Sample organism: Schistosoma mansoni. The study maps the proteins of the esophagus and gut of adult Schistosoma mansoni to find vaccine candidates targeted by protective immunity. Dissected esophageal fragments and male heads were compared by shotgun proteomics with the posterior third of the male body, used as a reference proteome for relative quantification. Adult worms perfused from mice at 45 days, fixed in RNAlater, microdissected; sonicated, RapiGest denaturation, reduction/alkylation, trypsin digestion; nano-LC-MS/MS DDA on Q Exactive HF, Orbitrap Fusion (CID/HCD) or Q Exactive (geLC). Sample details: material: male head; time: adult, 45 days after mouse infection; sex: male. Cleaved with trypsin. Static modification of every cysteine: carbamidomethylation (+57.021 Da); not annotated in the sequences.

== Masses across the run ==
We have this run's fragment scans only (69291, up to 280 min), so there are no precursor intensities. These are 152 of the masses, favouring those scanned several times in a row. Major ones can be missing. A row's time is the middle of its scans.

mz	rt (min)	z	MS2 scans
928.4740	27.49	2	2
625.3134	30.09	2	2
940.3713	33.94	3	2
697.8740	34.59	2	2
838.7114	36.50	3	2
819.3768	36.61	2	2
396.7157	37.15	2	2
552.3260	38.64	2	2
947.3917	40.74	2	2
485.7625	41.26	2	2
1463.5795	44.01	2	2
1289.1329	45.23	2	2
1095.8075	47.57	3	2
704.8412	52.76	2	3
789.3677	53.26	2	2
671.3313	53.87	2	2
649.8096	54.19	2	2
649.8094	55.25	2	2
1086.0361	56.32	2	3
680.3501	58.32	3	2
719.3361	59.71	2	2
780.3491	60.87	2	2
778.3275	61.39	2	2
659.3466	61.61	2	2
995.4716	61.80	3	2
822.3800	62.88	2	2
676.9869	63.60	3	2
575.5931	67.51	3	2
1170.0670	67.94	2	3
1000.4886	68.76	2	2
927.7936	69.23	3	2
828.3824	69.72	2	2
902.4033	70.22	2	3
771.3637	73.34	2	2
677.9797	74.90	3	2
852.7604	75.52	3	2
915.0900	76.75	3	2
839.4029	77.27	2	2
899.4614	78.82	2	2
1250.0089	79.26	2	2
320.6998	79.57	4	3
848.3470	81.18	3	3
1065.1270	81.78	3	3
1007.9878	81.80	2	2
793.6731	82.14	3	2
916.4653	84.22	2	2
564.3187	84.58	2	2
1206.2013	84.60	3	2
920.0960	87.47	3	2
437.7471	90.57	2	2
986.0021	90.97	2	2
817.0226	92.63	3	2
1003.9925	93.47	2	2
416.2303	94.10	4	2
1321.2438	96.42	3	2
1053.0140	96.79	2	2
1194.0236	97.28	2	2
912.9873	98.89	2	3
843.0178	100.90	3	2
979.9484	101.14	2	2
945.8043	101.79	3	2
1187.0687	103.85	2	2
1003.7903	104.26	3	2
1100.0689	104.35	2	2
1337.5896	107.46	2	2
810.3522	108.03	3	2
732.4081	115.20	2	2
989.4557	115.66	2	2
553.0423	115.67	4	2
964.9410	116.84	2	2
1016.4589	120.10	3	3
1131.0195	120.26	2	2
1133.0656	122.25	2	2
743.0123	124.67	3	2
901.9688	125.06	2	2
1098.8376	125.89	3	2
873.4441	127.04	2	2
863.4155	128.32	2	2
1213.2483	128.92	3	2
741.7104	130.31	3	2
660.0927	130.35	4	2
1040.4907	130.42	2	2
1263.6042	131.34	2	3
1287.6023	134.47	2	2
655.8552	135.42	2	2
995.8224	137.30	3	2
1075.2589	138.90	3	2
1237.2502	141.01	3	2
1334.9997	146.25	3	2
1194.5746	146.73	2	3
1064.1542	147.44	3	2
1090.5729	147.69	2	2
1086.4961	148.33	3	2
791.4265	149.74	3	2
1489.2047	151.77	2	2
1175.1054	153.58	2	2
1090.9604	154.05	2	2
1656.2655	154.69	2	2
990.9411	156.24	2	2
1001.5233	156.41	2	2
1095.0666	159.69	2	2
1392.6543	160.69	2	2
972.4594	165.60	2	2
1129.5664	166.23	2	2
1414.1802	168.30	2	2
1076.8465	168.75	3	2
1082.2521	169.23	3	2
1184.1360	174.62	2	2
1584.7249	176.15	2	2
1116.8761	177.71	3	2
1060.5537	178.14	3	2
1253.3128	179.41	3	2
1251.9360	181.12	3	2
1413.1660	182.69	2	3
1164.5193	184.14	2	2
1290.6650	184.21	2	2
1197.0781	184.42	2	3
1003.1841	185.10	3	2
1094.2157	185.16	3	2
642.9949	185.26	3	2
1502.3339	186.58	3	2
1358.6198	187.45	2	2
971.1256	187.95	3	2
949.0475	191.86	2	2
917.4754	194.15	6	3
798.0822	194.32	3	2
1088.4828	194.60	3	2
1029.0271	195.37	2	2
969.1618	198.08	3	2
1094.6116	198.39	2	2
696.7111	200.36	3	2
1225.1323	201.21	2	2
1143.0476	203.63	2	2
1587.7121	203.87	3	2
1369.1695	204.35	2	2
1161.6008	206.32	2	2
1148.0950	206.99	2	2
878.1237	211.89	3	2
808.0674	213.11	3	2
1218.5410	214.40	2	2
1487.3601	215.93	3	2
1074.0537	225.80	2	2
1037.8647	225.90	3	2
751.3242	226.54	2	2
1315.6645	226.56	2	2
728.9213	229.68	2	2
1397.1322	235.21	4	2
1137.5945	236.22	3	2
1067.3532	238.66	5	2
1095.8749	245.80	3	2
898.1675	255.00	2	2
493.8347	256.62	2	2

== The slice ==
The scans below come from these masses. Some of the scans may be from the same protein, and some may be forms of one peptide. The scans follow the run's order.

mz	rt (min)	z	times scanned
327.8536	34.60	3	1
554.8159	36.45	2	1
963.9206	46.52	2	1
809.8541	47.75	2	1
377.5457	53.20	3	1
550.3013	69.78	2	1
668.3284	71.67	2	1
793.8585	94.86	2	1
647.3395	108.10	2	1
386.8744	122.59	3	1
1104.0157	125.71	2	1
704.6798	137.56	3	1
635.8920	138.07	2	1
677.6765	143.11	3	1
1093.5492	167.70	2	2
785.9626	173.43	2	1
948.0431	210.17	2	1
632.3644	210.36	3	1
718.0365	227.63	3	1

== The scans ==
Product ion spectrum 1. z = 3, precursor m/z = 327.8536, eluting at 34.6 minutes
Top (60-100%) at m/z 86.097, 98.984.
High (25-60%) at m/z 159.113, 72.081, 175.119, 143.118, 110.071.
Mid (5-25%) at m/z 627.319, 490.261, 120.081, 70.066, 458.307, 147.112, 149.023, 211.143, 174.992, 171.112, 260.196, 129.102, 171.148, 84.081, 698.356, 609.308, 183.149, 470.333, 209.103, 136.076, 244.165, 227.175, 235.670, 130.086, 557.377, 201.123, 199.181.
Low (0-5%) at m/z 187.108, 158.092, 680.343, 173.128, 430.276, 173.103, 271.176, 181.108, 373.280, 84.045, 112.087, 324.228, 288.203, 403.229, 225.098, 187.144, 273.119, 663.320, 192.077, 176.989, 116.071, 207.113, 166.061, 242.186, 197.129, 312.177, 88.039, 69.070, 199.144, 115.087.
Putative peptide: LGLAHSLDR
ID confidence: 99%
Source protein: Nop domain-containing protein (A0A5K4F2Q5)
Fragment ions: 86.097 [L/I immonium], 175.119 [y1], 143.118 [a2], 110.071 [H immonium], 627.319 [y5], 490.261 [y4], 171.112 [b2], 698.356 [y6], 609.308 [y5-18], 158.092 [y1-17], 680.343 [y6-18], 112.087 [R-17 immonium], 403.229 [y3], 273.119 [y2-17], 88.039 [D immonium]

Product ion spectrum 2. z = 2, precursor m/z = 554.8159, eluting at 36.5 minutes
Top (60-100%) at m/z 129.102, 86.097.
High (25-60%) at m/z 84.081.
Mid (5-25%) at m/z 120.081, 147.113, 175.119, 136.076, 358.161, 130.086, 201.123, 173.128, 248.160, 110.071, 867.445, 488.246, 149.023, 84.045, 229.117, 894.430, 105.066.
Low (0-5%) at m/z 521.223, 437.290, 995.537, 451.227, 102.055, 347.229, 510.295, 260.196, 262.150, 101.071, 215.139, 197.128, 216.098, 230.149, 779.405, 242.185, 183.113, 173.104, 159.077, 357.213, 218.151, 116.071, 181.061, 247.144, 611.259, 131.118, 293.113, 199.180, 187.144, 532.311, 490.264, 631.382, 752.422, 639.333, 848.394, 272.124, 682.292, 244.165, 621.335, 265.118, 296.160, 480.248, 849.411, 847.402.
Putative peptide: LKDIEYVTK
ID confidence: 99%
Source protein: Obg-like ATPase 1 (G4VSL7)
Fragment ions: 129.102 [y1-18], 86.097 [L/I immonium], 84.081 [K-17 immonium], 147.113 [y1], 136.076 [Y immonium], 358.161 [internal-DIE], 130.086 [y1-17], 248.160 [y2], 867.445 [y7], 84.045 [E-18 immonium], 521.223 [internal-DIEY], 995.537 [y8], 102.055 [E immonium], 347.229 [y3], 510.295 [y4], 230.149 [y2-18], 242.185 [b2], 357.213 [b3], 752.422 [y6], 639.333 [y5]

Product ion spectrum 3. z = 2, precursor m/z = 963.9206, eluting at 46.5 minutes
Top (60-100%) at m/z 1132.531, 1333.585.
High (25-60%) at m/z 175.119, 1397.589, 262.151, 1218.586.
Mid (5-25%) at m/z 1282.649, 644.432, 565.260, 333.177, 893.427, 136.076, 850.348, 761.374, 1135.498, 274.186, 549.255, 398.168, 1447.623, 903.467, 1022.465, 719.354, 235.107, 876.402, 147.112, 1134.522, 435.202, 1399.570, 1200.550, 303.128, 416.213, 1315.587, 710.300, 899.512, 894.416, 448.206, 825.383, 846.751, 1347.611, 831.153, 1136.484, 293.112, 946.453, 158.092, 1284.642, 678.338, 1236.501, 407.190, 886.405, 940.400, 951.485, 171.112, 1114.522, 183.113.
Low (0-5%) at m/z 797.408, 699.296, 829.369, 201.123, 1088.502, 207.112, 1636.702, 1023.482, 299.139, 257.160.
Putative peptide: ISSGANPTGSDDM(ox)ISTDSR
ID confidence: 99%
Source protein: Family C78 non-peptidase homologue (C78 family) (A0A3Q0KJ41)
Fragment ions: 1333.585 [y13-64], 175.119 [y1], 1397.589 [y13], 262.151 [y2], 565.260 [y5], 761.374 [y7-64], 1447.623 [y14-64], 876.402 [y8-64], 303.128 [internal-SSGA], 416.213 [b5], 825.383 [y7], 158.092 [y1-17], 678.338 [y6], 940.400 [y8], 183.113 [b2-18], 699.296 [y13^2], 201.123 [b2]
Probably co-isolated: KYDSSEPVESSGLTDGEK [z=2] - 147.112 [y1], 333.177 [y3], 407.190 [b3], 448.206 [y4], 549.255 [y5], 710.300 [b6], 719.354 [y7], 1022.465 [y10], 1218.586 [y12]

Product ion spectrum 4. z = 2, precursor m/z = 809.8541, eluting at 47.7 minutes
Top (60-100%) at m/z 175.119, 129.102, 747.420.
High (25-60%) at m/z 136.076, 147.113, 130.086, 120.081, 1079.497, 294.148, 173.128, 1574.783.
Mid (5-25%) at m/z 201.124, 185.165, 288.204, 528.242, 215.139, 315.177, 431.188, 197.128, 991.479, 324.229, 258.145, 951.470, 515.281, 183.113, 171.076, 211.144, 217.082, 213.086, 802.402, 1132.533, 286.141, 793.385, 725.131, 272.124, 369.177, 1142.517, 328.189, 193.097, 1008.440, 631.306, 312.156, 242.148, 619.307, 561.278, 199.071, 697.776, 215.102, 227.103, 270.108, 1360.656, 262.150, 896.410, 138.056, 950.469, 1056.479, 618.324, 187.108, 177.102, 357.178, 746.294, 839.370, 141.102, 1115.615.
Putative peptide: LSEM(ox)SPEEATAYM(ox)K
ID confidence: 90%
Source protein: Obg-like ATPase 1 (G4VSL7)
Fragment ions: 129.102 [y1-18], 136.076 [Y immonium], 147.113 [y1], 130.086 [y1-17], 294.148 [y2], 173.128 [a2], 201.124 [b2], 528.242 [y4], 183.113 [b2-18], 1142.517 [y10], 312.156 [b3-18]

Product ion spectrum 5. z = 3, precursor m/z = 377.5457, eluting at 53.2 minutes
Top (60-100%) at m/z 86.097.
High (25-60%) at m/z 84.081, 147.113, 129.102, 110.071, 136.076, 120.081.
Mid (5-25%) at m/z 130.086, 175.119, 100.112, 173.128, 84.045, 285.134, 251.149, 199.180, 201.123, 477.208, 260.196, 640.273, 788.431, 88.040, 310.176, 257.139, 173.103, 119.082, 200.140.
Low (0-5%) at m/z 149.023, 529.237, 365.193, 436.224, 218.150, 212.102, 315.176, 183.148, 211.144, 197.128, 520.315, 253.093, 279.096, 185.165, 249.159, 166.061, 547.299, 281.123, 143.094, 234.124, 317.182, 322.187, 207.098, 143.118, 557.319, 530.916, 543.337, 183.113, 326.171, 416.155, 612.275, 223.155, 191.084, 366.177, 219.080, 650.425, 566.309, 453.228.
Putative peptide: TQLHDYLIK
ID confidence: 90%
Source protein: Nop domain-containing protein (A0A5K4F2Q5)
Fragment ions: 86.097 [L/I immonium], 84.081 [K-17 immonium], 147.113 [y1], 129.102 [y1-18], 110.071 [H immonium], 136.076 [Y immonium], 130.086 [y1-17], 84.045 [Q-17 immonium], 251.149 [internal-LH], 260.196 [y2], 788.431 [y6], 88.040 [D immonium], 529.237 [internal-LHDY], 436.224 [b7^2], 212.102 [b2-18], 253.093 [internal-HD], 279.096 [internal-DY], 317.182 [y5-18^2], 326.171 [b3-17], 416.155 [internal-HDY], 223.155 [internal-LH-28], 366.177 [internal-LHD]

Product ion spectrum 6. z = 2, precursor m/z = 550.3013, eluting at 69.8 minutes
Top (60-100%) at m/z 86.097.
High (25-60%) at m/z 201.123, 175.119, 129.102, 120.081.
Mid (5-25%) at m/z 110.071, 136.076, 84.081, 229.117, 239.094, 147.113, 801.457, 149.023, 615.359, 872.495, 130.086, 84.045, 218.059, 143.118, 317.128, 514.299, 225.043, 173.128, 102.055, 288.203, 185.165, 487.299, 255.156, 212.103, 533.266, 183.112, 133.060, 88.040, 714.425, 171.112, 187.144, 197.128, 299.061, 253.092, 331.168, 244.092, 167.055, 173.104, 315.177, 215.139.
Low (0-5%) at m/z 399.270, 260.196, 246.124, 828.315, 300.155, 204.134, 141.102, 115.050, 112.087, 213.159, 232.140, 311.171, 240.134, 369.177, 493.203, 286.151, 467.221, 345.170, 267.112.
Putative peptide: CGVVGLPNVGK
ID confidence: 99%
Source protein: Obg-like ATPase 1 (G4VSL7)
Fragment ions: 86.097 [L/I immonium], 129.102 [y1-18], 84.081 [K-17 immonium], 147.113 [y1], 130.086 [y1-17], 218.059 [b2], 317.128 [b3], 514.299 [y5], 204.134 [y2], 311.171 [internal-PNV]

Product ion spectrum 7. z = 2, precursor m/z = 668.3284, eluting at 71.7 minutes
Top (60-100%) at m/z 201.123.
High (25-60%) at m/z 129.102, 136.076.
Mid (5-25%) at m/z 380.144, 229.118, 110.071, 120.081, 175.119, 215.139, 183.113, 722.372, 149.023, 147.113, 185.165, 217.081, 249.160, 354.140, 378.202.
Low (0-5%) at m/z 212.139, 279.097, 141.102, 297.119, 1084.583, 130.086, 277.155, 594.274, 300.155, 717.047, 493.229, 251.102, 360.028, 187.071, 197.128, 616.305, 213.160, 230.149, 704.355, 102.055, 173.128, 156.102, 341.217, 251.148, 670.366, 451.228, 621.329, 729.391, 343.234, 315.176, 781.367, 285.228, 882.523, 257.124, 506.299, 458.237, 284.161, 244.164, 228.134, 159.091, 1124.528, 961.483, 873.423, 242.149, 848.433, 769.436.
Putative peptide: DALVAASDIM(ox)EGK
ID confidence: 50%
Source protein: Nop domain-containing protein (A0A5K4F2Q5), if the peptide is right
Fragment ions: 129.102 [y1-18], 147.113 [y1], 130.086 [y1-17], 300.155 [b3], 187.071 [b2], 102.055 [E immonium]

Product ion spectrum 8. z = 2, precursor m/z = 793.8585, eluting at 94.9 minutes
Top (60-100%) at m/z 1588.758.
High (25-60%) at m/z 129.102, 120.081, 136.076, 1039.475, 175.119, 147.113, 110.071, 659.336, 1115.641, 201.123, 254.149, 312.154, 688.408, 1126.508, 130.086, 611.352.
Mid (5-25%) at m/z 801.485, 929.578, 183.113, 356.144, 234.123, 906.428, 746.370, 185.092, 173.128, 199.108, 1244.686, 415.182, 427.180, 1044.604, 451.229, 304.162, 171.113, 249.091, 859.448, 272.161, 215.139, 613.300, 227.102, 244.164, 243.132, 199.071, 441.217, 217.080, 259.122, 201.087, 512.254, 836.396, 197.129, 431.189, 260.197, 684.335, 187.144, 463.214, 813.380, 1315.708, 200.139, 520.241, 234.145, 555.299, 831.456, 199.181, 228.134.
Putative peptide: LSEMSPEEATAYMK
ID confidence: 99%
Source protein: Obg-like ATPase 1 (G4VSL7)
Fragment ions: 129.102 [y1-18], 136.076 [Y immonium], 1039.475 [y9], 147.113 [y1], 201.123 [b2], 312.154 [b3-18], 1126.508 [y10], 130.086 [y1-17], 183.113 [b2-18], 356.144 [internal-PEE], 173.128 [a2], 427.180 [internal-PEEA], 613.300 [y5], 441.217 [y3], 512.254 [y4], 684.335 [y6], 813.380 [y7], 520.241 [y9^2]

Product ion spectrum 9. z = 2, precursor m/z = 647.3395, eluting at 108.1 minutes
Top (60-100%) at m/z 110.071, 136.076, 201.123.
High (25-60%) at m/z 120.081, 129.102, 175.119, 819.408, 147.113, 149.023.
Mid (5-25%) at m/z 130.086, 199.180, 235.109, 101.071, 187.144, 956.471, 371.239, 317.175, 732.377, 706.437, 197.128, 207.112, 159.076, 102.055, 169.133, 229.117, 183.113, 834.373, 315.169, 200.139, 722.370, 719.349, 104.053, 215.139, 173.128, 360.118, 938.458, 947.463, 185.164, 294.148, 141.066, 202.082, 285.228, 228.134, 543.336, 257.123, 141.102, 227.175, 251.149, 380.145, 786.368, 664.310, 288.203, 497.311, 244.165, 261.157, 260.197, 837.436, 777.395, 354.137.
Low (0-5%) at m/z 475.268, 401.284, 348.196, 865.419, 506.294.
Putative peptide: (pyro)-QLIHSGWLNSR
ID confidence: 90%
Source protein: Family C78 non-peptidase homologue (C78 family) (A0A3Q0KJ41)
Fragment ions: 110.071 [H immonium], 175.119 [y1], 819.408 [y7], 101.071 [Q immonium], 956.471 [y8], 732.377 [y6], 197.128 [a2], 207.112 [b2-18], 315.169 [internal-LNS], 938.458 [y8-18], 475.268 [b4]

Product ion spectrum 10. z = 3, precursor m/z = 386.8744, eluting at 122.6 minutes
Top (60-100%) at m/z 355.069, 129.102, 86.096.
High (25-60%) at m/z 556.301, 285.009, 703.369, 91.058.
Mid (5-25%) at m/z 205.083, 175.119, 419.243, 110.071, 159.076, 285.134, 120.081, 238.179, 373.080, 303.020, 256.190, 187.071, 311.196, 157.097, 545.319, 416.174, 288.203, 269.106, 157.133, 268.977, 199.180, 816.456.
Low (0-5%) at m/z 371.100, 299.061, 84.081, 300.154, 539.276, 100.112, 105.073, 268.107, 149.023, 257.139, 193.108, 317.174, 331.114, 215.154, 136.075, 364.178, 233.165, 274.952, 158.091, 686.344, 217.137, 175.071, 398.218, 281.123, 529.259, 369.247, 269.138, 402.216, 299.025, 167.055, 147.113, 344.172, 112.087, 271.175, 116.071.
Putative peptide: GVDAIFHMLR
ID confidence: 99%
Source protein: Obg-like ATPase 1 (G4VSL7)
Fragment ions: 129.102 [a2], 86.096 [L/I immonium], 556.301 [y4], 703.369 [y5], 175.119 [y1], 419.243 [y3], 110.071 [H immonium], 159.076 [internal-DA-28], 285.134 [internal-FH], 120.081 [F immonium], 187.071 [internal-DA], 157.097 [b2], 416.174 [internal-FHM], 288.203 [y2], 269.106 [internal-HM], 816.456 [y6], 300.154 [internal-DAI], 539.276 [y4-17], 257.139 [internal-FH-28], 158.091 [y1-17], 686.344 [y5-17], 398.218 [internal-IFH], 529.259 [internal-IFHM], 402.216 [y3-17], 112.087 [R-17 immonium], 271.175 [y2-17]

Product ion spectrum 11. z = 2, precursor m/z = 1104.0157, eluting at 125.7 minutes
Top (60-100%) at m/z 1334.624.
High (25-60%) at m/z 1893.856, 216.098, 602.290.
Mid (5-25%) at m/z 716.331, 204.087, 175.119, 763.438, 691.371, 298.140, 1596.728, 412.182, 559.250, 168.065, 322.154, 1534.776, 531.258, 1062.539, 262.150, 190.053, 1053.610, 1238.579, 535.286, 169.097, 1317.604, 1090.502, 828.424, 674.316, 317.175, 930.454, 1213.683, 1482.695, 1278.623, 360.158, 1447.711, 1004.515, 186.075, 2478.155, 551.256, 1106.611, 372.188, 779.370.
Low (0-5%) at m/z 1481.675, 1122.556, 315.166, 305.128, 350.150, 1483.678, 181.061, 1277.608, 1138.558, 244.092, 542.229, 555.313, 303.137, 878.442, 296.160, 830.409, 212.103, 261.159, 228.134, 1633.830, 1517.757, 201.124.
Putative peptide: SQVPAENFPFCTINPNESR
ID confidence: 99%
Source protein: Obg-like ATPase 1 (G4VSL7)
Fragment ions: 1334.624 [y11], 216.098 [b2], 602.290 [y5], 716.331 [y6], 175.119 [y1], 298.140 [b3-17], 412.182 [internal-PAEN], 559.250 [internal-PAENF], 262.150 [y2], 1317.604 [y11-17], 1090.502 [y9], 930.454 [y8], 1481.675 [y12], 315.166 [b3]

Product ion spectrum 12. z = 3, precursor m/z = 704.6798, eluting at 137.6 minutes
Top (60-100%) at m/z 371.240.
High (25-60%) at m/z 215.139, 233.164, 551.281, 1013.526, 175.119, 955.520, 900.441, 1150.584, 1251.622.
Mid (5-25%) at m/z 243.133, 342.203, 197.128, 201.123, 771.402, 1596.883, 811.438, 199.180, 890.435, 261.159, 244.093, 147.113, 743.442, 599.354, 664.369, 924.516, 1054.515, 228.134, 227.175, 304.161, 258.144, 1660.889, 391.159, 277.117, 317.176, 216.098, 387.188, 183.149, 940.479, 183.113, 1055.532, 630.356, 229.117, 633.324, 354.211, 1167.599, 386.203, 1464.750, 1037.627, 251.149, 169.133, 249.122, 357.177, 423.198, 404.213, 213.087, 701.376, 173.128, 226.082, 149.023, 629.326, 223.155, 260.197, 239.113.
Putative peptide: LFENEDITHIEGDIDPVR
ID confidence: 99%
Source protein: Obg-like ATPase 1 (G4VSL7)
Fragment ions: 371.240 [y3], 233.164 [a2], 1013.526 [y9], 175.119 [y1], 900.441 [y8], 1150.584 [y10], 1251.622 [y11], 771.402 [y7], 261.159 [b2], 599.354 [y5], 391.159 [internal-FEN], 354.211 [y3-17], 386.203 [y7^2]
Probably co-isolated: EILNEFIFQEK [z=2] - 147.113 [y1], 243.133 [b2], 404.213 [y3], 551.281 [y4], 664.369 [y5], 811.438 [y6], 940.479 [y7], 1054.515 [y8], 1167.599 [y9]

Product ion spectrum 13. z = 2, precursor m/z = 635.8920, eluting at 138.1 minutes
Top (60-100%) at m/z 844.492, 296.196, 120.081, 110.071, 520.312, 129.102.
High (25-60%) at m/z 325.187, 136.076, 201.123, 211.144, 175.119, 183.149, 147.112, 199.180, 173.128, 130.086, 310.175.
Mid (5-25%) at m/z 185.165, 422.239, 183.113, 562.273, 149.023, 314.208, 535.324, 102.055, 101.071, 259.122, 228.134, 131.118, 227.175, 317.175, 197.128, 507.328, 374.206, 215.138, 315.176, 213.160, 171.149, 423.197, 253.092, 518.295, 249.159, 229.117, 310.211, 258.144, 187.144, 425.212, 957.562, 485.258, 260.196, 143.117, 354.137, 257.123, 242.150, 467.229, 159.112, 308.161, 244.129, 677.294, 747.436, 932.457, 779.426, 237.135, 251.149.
Putative peptide: LSIIPLNPIYK
ID confidence: 99%
Source protein: Calcium-binding protein, putative (G4LZ30)
Fragment ions: 844.492 [y7], 296.196 [b3-18], 520.312 [y4], 129.102 [y1-18], 325.187 [internal-PLN], 136.076 [Y immonium], 201.123 [b2], 147.112 [y1], 173.128 [a2], 130.086 [y1-17], 310.175 [y2], 422.239 [internal-PLNP], 183.113 [b2-18], 314.208 [b3], 535.324 [internal-PLNPI], 374.206 [internal-PIY], 747.436 [y6]

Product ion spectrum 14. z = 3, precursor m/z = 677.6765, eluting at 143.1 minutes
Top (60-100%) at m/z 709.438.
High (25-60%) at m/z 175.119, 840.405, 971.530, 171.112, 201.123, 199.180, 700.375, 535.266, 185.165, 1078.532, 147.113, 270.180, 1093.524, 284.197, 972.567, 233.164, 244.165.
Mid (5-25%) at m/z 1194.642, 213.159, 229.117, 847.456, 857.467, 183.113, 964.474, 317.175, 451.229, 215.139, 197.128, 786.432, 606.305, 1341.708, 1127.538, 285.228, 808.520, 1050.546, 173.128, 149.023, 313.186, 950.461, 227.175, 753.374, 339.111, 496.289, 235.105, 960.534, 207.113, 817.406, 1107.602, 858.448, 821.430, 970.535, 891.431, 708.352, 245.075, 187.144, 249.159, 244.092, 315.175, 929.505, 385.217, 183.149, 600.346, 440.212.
Putative peptide: GRPYYALEGAISFAGATMR
ID confidence: 99%
Source protein: Probable glycerol kinase (A0A5K4EP71)
Fragment ions: 175.119 [y1], 840.405 [y8], 535.266 [y5], 1078.532 [b10], 229.117 [b4-17^2], 606.305 [y6], 950.461 [b8], 753.374 [y7], 821.430 [b7], 708.352 [b6]

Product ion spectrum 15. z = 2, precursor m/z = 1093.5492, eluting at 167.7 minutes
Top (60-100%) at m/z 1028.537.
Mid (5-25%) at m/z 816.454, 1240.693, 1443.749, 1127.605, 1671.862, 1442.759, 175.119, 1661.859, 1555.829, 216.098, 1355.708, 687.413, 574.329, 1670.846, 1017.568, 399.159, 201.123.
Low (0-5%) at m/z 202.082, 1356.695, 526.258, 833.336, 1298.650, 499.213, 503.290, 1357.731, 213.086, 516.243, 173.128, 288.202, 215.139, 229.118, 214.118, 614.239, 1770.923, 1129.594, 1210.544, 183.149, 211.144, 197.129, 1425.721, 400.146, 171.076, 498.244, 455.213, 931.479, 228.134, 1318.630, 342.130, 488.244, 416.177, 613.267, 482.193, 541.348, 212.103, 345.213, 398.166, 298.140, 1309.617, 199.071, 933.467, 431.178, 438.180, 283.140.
Putative peptide: TNSNVDLSDLVPDEIASQIR
ID confidence: 99%
Source protein: Nop domain-containing protein (A0A5K4F2Q5)
Fragment ions: 1028.537 [y9], 816.454 [y7], 1240.693 [y11], 1127.605 [y10], 1442.759 [y13], 175.119 [y1], 1555.829 [y14], 216.098 [b2], 1355.708 [y12], 687.413 [y6], 574.329 [y5], 1670.846 [y15], 399.159 [b4-18], 201.123 [internal-LS], 202.082 [internal-NS], 499.213 [b5-17], 503.290 [y4], 213.086 [internal-PD], 516.243 [b5], 173.128 [internal-LS-28], 288.202 [y2], 229.118 [internal-DL], 214.118 [internal-NV], 614.239 [b6-17], 197.129 [internal-VP], 1425.721 [y13-17], 400.146 [b4-17], 455.213 [internal-PDEI], 931.479 [y8], 342.130 [internal-PDE], 488.244 [a5], 416.177 [internal-SNVD], 199.071 [b2-17], 431.178 [internal-DLSD]

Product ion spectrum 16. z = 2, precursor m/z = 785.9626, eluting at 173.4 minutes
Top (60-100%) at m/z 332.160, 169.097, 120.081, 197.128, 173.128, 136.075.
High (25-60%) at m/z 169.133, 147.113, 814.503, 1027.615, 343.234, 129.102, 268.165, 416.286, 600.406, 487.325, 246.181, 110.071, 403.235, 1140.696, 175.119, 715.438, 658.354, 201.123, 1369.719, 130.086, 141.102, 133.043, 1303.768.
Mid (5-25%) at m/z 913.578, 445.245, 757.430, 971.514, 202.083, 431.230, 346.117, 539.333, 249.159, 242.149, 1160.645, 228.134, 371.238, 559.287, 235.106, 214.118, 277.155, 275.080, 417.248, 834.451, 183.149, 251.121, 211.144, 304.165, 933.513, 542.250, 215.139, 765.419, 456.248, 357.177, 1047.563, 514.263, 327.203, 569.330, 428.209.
Putative peptide: VPAYLNVVDIAGLVK
ID confidence: 99%
Source protein: Obg-like ATPase 1 (G4VSL7)
Fragment ions: 332.160 [internal-PAY], 169.097 [internal-PA], 197.128 [b2], 136.075 [Y immonium], 169.133 [a2], 147.113 [y1], 814.503 [y8], 1027.615 [y10], 129.102 [y1-18], 268.165 [b3], 416.286 [y4], 600.406 [y6], 487.325 [y5], 246.181 [y2], 403.235 [a4], 1140.696 [y11], 715.438 [y7], 658.354 [b6], 130.086 [y1-17], 141.102 [internal-PA-28], 1303.768 [y12], 913.578 [y9], 445.245 [internal-PAYL], 757.430 [b7], 971.514 [b9], 431.230 [b4], 249.159 [internal-YL-28], 242.149 [internal-IAG], 228.134 [internal-LN], 559.287 [internal-PAYLN], 235.106 [internal-AY], 214.118 [internal-NV], 277.155 [internal-YL], 357.177 [internal-DIAG], 327.203 [internal-LNV]

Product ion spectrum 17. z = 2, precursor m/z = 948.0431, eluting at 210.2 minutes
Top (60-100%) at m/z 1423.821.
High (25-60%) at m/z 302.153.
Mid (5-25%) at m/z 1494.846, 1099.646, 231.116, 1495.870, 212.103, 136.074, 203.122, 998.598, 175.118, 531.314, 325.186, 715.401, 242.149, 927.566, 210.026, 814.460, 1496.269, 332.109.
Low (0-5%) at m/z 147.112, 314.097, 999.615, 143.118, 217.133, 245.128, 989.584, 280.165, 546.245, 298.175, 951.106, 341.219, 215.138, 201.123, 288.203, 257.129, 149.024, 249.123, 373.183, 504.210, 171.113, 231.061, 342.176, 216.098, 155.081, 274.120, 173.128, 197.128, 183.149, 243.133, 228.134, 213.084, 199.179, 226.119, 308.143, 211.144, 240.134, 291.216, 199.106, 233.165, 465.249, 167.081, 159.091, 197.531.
Putative peptide: MVAVAPNLTALVGELLGAR
ID confidence: 99%
Source protein: Nop domain-containing protein (A0A5K4F2Q5)
Fragment ions: 1423.821 [y14], 302.153 [b3], 1099.646 [y11], 231.116 [b2], 212.103 [internal-PN], 203.122 [a2], 998.598 [y10], 175.118 [y1], 325.186 [internal-PNL], 715.401 [y7], 242.149 [internal-AVA], 927.566 [y9], 143.118 [internal-VA-28], 341.219 [internal-VAVA], 215.138 [internal-LT], 171.113 [internal-VA], 197.128 [internal-LT-18], 243.133 [internal-EL], 228.134 [internal-NL]

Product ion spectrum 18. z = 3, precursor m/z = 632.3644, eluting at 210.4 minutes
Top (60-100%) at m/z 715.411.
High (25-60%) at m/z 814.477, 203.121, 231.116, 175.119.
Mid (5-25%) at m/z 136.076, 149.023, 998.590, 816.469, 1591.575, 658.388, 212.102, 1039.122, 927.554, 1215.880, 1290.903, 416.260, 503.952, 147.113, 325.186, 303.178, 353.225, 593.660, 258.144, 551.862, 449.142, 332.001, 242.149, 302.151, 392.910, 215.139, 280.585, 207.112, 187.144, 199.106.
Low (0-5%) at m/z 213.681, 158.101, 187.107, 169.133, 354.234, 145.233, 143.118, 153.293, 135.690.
Same neutral mass as scan 17, in a different charge state and at about the same time. The peaks in common include scan 17's b2, b3, y1, y7, y9 and y10.
Putative peptide: MVAVAPNLTALVGELLGAR
ID confidence: 99%
Source protein: Nop domain-containing protein (A0A5K4F2Q5)
Fragment ions: 715.411 [y7], 814.477 [y8], 203.121 [a2], 231.116 [b2], 175.119 [y1], 998.590 [y10], 658.388 [y6], 212.102 [internal-PN], 927.554 [y9], 416.260 [y4], 325.186 [internal-PNL], 303.178 [y3], 242.149 [internal-AVA], 302.151 [b3], 215.139 [internal-LT], 187.144 [internal-LT-28]

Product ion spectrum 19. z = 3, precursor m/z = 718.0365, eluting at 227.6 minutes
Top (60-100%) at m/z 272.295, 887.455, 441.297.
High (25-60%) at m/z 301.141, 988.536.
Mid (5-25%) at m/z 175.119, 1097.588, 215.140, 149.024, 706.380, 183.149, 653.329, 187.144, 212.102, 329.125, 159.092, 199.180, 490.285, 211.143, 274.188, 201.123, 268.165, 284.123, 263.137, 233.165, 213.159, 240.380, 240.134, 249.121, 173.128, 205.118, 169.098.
Putative peptide: no reliable match

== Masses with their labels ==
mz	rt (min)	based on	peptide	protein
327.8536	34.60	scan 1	LGLAHSLDR	Nop domain-containing protein (A0A5K4F2Q5)
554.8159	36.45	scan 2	LKDIEYVTK	Obg-like ATPase 1 (G4VSL7)
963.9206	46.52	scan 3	ISSGANPTGSDDM(ox)ISTDSR	Family C78 non-peptidase homologue (C78 family) (A0A3Q0KJ41)
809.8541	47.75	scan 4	LSEM(ox)SPEEATAYM(ox)K	Obg-like ATPase 1 (G4VSL7)
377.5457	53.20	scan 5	TQLHDYLIK	Nop domain-containing protein (A0A5K4F2Q5)
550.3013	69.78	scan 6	CGVVGLPNVGK	Obg-like ATPase 1 (G4VSL7)
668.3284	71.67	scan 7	DALVAASDIM(ox)EGK (only a guess)	Nop domain-containing protein (A0A5K4F2Q5), if the peptide is right
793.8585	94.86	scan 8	LSEMSPEEATAYMK	Obg-like ATPase 1 (G4VSL7)
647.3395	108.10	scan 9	(pyro)-QLIHSGWLNSR	Family C78 non-peptidase homologue (C78 family) (A0A3Q0KJ41)
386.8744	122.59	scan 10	GVDAIFHMLR	Obg-like ATPase 1 (G4VSL7)
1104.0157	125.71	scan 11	SQVPAENFPFCTINPNESR	Obg-like ATPase 1 (G4VSL7)
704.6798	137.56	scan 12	LFENEDITHIEGDIDPVR	Obg-like ATPase 1 (G4VSL7)
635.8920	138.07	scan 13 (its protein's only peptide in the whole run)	LSIIPLNPIYK	Calcium-binding protein, putative (G4LZ30) (rests on one peptide)
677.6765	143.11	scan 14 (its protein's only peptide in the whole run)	GRPYYALEGAISFAGATMR	Probable glycerol kinase (A0A5K4EP71) (rests on one peptide)
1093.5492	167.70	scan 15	TNSNVDLSDLVPDEIASQIR	Nop domain-containing protein (A0A5K4F2Q5)
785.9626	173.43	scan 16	VPAYLNVVDIAGLVK	Obg-like ATPase 1 (G4VSL7)
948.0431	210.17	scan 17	MVAVAPNLTALVGELLGAR	Nop domain-containing protein (A0A5K4F2Q5)
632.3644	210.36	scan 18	MVAVAPNLTALVGELLGAR	Nop domain-containing protein (A0A5K4F2Q5)
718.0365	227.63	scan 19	unassigned	-

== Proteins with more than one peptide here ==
- Scans 1, 5, 15, 17 and 18: 4 peptides of Nop domain-containing protein (A0A5K4F2Q5). These scans cover residues 142-150, 217-236, 270-278 and 280-298 of its 432 residues. Scan 7 may belong here too.
- Scans 2, 4, 6, 8, 10, 11, 12 and 16: 7 peptides of Obg-like ATPase 1 (G4VSL7). These scans cover residues 24-34, 44-62, 83-97, 115-142, 153-161 and 269-282 of its 396 residues.
- Scans 3 and 9: 2 peptides of Family C78 non-peptidase homologue (C78 family) (A0A3Q0KJ41). These scans cover residues 93-103 and 189-207 of its 391 residues.